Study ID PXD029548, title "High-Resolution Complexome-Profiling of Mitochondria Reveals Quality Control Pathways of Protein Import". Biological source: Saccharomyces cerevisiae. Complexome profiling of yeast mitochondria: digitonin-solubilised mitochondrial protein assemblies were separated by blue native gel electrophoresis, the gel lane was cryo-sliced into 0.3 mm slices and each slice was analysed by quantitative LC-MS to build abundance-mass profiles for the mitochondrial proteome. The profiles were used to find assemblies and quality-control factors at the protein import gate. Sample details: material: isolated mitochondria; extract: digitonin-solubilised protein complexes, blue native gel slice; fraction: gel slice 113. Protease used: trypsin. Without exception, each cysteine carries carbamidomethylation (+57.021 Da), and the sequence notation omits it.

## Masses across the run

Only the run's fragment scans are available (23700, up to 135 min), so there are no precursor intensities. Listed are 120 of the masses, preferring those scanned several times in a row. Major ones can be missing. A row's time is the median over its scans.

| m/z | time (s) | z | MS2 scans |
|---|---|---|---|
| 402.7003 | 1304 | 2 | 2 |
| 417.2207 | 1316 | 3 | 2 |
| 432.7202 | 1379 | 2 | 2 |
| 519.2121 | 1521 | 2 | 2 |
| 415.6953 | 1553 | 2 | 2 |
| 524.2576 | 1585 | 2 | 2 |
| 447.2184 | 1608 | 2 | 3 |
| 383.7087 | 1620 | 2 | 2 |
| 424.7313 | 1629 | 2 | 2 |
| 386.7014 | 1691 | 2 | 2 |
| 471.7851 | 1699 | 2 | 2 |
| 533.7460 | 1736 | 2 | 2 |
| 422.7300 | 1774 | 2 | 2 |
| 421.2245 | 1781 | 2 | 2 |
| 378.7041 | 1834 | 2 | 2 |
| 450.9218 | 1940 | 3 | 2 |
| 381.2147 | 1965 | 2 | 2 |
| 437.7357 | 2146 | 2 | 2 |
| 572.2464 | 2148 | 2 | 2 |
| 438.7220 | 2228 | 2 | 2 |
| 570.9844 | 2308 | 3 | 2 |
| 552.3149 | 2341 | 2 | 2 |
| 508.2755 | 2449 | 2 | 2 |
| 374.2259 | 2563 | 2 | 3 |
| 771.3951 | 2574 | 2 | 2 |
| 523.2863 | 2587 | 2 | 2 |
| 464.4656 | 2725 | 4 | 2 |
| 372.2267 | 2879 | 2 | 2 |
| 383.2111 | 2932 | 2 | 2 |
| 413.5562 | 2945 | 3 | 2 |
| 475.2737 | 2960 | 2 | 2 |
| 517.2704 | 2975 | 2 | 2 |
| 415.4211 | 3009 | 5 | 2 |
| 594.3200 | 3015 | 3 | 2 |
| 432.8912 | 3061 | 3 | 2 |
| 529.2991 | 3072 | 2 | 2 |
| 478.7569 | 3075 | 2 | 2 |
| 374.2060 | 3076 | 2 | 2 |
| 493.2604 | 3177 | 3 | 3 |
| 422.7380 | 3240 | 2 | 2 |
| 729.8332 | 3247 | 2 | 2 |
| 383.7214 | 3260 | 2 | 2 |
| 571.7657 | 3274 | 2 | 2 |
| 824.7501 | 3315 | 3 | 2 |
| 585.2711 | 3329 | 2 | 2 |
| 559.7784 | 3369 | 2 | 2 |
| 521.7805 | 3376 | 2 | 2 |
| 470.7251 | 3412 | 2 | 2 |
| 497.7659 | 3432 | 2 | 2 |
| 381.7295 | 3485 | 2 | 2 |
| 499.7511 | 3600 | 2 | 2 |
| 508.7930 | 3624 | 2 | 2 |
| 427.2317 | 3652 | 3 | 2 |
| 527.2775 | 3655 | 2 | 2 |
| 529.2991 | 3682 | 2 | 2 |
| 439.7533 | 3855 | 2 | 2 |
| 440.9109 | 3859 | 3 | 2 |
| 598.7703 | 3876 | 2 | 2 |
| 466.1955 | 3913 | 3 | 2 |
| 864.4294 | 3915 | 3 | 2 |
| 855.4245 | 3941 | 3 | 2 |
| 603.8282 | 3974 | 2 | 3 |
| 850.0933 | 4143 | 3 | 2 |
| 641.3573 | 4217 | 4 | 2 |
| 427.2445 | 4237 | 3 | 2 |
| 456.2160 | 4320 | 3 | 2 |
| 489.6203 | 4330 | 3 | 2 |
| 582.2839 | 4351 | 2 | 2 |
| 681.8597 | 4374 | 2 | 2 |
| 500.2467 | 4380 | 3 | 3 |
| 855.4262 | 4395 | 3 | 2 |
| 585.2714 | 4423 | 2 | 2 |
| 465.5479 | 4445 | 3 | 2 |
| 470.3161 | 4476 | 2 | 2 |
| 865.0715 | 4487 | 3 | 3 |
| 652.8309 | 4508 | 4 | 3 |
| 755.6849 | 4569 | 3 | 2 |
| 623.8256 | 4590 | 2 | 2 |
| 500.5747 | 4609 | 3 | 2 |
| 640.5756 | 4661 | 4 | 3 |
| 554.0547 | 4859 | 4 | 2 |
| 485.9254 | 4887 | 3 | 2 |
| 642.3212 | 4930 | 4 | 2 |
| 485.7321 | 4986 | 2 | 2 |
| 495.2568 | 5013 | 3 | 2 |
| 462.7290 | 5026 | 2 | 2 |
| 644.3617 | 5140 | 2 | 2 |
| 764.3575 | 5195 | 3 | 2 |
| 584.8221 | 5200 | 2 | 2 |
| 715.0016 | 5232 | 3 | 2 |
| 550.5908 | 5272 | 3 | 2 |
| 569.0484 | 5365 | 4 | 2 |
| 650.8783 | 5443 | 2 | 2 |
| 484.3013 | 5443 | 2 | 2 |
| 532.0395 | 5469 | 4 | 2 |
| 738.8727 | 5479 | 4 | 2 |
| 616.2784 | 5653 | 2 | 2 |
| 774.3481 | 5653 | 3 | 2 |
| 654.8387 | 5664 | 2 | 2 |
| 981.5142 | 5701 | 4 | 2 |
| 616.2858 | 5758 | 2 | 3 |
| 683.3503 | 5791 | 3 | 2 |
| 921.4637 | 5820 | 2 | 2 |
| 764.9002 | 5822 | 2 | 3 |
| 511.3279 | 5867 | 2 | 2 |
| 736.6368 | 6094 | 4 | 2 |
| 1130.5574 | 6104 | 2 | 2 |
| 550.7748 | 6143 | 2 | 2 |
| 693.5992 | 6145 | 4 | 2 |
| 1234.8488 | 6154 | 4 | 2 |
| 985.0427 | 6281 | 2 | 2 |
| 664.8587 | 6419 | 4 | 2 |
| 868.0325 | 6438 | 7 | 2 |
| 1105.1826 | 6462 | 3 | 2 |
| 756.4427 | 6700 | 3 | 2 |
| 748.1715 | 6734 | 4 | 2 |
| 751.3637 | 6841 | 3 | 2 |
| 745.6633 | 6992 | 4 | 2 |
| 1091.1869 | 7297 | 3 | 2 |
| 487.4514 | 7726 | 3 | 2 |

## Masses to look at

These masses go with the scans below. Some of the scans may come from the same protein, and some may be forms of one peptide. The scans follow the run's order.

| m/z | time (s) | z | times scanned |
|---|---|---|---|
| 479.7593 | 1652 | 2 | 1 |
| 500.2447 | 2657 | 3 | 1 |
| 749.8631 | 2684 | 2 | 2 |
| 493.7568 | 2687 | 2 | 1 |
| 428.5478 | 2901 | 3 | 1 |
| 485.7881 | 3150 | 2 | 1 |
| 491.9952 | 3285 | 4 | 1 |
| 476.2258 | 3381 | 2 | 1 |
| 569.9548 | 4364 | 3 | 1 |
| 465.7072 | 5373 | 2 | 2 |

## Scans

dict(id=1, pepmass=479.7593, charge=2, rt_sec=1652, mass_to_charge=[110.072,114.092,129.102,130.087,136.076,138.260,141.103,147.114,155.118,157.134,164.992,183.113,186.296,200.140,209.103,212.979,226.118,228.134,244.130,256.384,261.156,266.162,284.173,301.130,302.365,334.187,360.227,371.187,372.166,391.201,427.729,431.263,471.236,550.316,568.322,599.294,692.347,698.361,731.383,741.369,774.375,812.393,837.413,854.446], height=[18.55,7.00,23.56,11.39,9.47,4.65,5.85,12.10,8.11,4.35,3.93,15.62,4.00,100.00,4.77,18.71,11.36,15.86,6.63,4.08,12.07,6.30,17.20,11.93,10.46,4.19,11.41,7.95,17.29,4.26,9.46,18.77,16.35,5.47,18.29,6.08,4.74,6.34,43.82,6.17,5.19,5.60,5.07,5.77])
Ions assigned: 147.114 (y1 +K), 261.156 (y2 +N), 360.227 (y3 +V), 431.263 (y4 +A), 568.322 (y5 +H), 731.383 (y6 +Y), 228.134 (b2 +NI), 391.201 (b3 +Y), 599.294 (b5 +HA), 698.361 (b6 +V), 812.393 (b7 +N), 129.102 (y1-H2O), 130.087 (y1-NH3), 244.130 (y2-NH3), 200.140 (a2), 209.103 (internal HA), 301.130 (internal YH), 372.166 (internal YHA), 471.236 (internal YHAV), 110.072 (imm. H), 136.076 (imm. Y)
Putative IDs:
- NIYHAVNK - 0.99

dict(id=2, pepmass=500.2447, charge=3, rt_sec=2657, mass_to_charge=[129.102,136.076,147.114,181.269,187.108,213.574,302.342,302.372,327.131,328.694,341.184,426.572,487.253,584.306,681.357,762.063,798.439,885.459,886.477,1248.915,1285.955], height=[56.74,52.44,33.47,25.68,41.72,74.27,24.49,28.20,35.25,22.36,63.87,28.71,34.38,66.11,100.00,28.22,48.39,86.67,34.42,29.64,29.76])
Ions assigned: 147.114 (y1 +K), 487.253 (y4 +PEN), 584.306 (y5 +P), 681.357 (y6 +P), 341.184 (y6^2), 129.102 (y1-H2O), 327.131 (internal PND), 136.076 (imm. Y)
Putative IDs:
- GTPNDAYVPPPENK - 0.90

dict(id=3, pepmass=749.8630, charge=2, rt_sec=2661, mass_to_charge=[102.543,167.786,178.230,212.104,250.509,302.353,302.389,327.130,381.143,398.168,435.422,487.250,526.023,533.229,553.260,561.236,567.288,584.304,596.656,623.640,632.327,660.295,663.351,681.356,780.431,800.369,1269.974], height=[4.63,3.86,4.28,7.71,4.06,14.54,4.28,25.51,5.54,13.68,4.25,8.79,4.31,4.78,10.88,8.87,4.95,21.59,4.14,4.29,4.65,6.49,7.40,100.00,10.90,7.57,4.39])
The same neutral mass as scan 2, at another charge and at about the same time. Shared peaks include scan 2's y4, y5 and y6.
Ions assigned: 487.250 (y4), 584.304 (y5 +P), 681.356 (y6 +P), 780.431 (y7 +V), 567.288 (y5-NH3), 663.351 (y6-H2O), 800.369 (b8-H2O), 212.104 (internal PN), 327.130 (internal PND), 398.168 (internal PNDA), 660.295 (internal PNDAYV)
Putative IDs:
- GTPNDAYVPPPENK - 0.90

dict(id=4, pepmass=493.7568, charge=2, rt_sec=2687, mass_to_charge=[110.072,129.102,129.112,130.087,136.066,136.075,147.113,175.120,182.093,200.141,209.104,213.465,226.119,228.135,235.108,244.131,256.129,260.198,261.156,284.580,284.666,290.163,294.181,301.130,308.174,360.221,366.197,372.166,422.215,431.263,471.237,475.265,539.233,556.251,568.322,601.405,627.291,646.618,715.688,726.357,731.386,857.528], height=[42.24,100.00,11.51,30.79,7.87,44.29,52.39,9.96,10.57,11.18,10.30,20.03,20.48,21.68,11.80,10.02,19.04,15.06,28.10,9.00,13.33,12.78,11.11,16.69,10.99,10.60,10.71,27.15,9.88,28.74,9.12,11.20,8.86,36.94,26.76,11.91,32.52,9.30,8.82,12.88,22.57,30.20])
Relative to scan 1, this peptide measures about 28.00 Da heavier. Recurring here: scan 1's y1, y2, y3, y4, y5 and y6. Shifted by that mass: that scan's b2 to 256.129, b5 to 627.291, b6 to 726.357.
Ions assigned: 147.113 (y1 +K), 261.156 (y2 +N), 360.221 (y3 +V), 431.263 (y4 +A), 568.322 (y5 +H), 284.666 (y5^2), 731.386 (y6 +Y), 366.197 (y6^2), 256.129 (b2 +(+27.99)-NI), 556.251 (b4 +YH), 627.291 (b5 +A), 726.357 (b6 +V), 129.102 (y1-H2O), 130.087 (y1-NH3), 244.131 (y2-NH3), 228.135 (a2), 209.104 (internal HA), 301.130 (internal YH), 308.174 (internal HAV), 372.166 (internal YHA), 422.215 (internal HAVN), 471.237 (internal YHAV), 110.072 (imm. H), 136.075 (imm. Y)
Putative IDs:
- (+27.99)-NIYHAVNK - 0.90

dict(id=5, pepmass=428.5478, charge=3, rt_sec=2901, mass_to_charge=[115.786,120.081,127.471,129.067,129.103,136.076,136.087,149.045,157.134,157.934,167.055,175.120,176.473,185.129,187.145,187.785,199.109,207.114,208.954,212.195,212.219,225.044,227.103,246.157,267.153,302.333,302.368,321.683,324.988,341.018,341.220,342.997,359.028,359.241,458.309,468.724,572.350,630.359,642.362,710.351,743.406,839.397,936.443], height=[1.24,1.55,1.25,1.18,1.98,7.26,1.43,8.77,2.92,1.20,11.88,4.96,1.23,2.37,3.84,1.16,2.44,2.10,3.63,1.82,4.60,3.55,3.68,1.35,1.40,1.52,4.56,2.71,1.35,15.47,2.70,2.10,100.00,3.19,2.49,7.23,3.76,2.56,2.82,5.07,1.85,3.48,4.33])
Ions assigned: 175.120 (y1 +R), 710.351 (y5), 839.397 (y6 +E), 936.443 (y7 +P), 468.724 (y7^2), 185.129 (b2 +LA), 157.134 (a2), 136.076 (imm. Y)
Putative IDs:
- LAYPEYEKDR - 0.99

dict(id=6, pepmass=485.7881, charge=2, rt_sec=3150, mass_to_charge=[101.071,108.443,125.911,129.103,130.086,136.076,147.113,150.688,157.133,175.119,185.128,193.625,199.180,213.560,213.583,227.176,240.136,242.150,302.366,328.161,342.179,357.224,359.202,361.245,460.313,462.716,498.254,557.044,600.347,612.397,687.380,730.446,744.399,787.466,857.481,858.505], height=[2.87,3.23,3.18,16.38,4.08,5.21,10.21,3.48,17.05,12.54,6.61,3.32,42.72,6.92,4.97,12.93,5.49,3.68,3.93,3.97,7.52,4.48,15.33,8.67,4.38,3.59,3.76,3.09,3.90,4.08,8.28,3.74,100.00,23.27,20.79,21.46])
Ions assigned: 175.119 (y1 +R), 359.202 (y3 +PS), 600.347 (y5 +LQ), 687.380 (y6 +S), 744.399 (y7 +G), 857.481 (y8 +L), 227.176 (b2 +IL), 342.179 (y3-NH3), 199.180 (a2), 242.150 (internal LQ), 101.071 (imm. Q)
Putative IDs:
- ILGSLQPSR - 0.99

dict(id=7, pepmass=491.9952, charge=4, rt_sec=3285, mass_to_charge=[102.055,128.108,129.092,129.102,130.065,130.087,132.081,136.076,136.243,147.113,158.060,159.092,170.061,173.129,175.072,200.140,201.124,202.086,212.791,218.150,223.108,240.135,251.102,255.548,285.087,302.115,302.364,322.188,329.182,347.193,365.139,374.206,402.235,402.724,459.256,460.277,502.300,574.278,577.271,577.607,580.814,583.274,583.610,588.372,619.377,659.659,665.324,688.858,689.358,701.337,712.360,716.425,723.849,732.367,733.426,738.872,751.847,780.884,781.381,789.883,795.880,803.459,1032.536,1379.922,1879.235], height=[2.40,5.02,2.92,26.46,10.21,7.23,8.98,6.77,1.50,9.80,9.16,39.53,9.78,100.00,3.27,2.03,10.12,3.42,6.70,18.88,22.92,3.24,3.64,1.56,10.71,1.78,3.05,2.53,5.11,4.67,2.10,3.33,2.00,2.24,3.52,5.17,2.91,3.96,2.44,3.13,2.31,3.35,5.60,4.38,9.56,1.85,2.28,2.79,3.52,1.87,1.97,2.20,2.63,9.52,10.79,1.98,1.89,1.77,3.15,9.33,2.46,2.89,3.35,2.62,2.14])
Ions assigned: 147.113 (y1 +K), 218.150 (y2 +A), 347.193 (y3 +E), 460.277 (y4 +I), 588.372 (y5 +K), 716.425 (y6 +Q), 803.459 (y7 +S), 402.235 (y7^2), 459.256 (y8^2 +N), 1032.536 (y9 +D), 580.814 (y10^2 +K), 688.858 (y12^2 +SE), 732.367 (y13^2 +S), 789.883 (y14^2 +D), 201.124 (b2 +SL), 583.274 (b15^3), 129.102 (y1-H2O), 130.087 (y1-NH3), 200.140 (y2-H2O), 329.182 (y3-H2O), 723.849 (y13-NH3^2), 780.884 (y14-H2O^2), 781.381 (y14-NH3^2), 173.129 (a2), 175.072 (internal SS), 302.115 (internal WD), 102.055 (imm. E), 159.092 (imm. W), 583.610 (b15^3 M+1), 689.358 (y12^2 M+1)
Putative IDs:
- SLWDSSEKDNSQKIEAK - 0.99

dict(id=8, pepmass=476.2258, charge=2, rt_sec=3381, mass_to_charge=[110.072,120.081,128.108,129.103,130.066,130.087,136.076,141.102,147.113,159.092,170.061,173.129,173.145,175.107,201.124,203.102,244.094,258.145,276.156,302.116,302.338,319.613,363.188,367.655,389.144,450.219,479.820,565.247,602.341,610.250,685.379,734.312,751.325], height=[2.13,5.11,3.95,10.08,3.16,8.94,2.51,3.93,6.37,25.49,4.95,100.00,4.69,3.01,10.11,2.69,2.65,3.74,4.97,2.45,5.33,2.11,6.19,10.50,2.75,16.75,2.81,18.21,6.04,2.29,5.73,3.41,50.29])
Ions assigned: 147.113 (y1 +K), 276.156 (y2 +E), 363.188 (y3 +S), 450.219 (y4 +S), 565.247 (y5 +D), 751.325 (y6 +W), 201.124 (b2 +SL), 129.103 (y1-H2O), 130.087 (y1-NH3), 258.145 (y2-H2O), 367.655 (y6-NH3^2), 173.129 (a2), 302.116 (internal WD), 389.144 (internal WDS), 159.092 (imm. W)
Putative IDs:
- SLWDSSEK - 0.99

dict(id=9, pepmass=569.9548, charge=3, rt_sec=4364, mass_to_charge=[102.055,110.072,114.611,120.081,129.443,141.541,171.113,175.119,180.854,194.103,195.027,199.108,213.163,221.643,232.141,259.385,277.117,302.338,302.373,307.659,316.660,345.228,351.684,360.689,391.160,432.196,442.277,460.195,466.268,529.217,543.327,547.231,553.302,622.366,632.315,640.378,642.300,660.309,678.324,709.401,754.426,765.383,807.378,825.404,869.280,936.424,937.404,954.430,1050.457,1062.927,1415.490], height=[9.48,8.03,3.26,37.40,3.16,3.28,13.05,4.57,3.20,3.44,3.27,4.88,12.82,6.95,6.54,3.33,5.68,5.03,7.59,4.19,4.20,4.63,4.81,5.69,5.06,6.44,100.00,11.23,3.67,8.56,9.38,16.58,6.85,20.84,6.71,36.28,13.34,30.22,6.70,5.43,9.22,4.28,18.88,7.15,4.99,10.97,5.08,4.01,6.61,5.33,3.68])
Ions assigned: 175.119 (y1 +R), 232.141 (y2 +G), 345.228 (y3 +L), 442.277 (y4 +P), 221.643 (y4^2), 543.327 (y5 +T), 640.378 (y6 +P), 754.426 (y7 +N), 678.324 (b6), 954.430 (b8 +FE), 622.366 (y6-H2O), 460.195 (b4-H2O), 547.231 (b5-H2O), 660.309 (b6-H2O), 807.378 (b7-H2O), 936.424 (b8-H2O), 937.404 (b8-NH3), 1050.457 (b9-H2O), 102.055 (a1), 199.108 (a2), 171.113 (internal LG), 277.117 (internal FE), 391.160 (internal FEN), 466.268 (internal PTPLG), 110.072 (imm. H), 120.081 (imm. F)
Putative IDs:
- EPNHSIFENPTPLGR - 0.99

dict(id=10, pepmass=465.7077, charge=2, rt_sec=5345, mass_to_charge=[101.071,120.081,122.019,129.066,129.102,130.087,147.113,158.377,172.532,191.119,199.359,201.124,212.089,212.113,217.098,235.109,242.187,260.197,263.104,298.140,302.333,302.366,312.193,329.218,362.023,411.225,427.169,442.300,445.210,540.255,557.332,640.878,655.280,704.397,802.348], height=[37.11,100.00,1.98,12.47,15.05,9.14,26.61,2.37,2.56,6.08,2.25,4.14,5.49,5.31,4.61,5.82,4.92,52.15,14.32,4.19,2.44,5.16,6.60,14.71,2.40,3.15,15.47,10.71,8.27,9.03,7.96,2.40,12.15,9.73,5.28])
Ions assigned: nothing assigned
Putative IDs: unidentified

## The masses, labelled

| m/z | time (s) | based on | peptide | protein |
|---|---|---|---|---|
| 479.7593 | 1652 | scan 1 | NIYHAVNK | MSD1 |
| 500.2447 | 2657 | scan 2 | GTPNDAYVPPPENK | SDH4 |
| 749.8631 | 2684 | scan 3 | GTPNDAYVPPPENK | SDH4 |
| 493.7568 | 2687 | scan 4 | (+27.99)-NIYHAVNK | MSD1 |
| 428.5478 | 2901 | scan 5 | LAYPEYEKDR | MSD1 |
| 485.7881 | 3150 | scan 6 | ILGSLQPSR | PTC5 |
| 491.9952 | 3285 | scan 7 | SLWDSSEKDNSQKIEAK | SDH4 |
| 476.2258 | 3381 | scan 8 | SLWDSSEK | SDH4 |
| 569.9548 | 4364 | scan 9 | EPNHSIFENPTPLGR | MSD1 |
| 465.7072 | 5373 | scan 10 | not assigned | - |

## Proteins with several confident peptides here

- Scans 1, 4, 5 and 9: 3 peptides of Aspartate--tRNA ligase, mitochondrial (MSD1, P15179). These scans cover residues 444-458, 471-478 and 505-514 of its 658 residues.
- Scans 2, 3, 7 and 8: 3 peptides of Succinate dehydrogenase [ubiquinone] cytochrome b small subunit, mitochondrial (SDH4, P37298). These scans cover residues 49-62 and 164-180 of its 181 residues.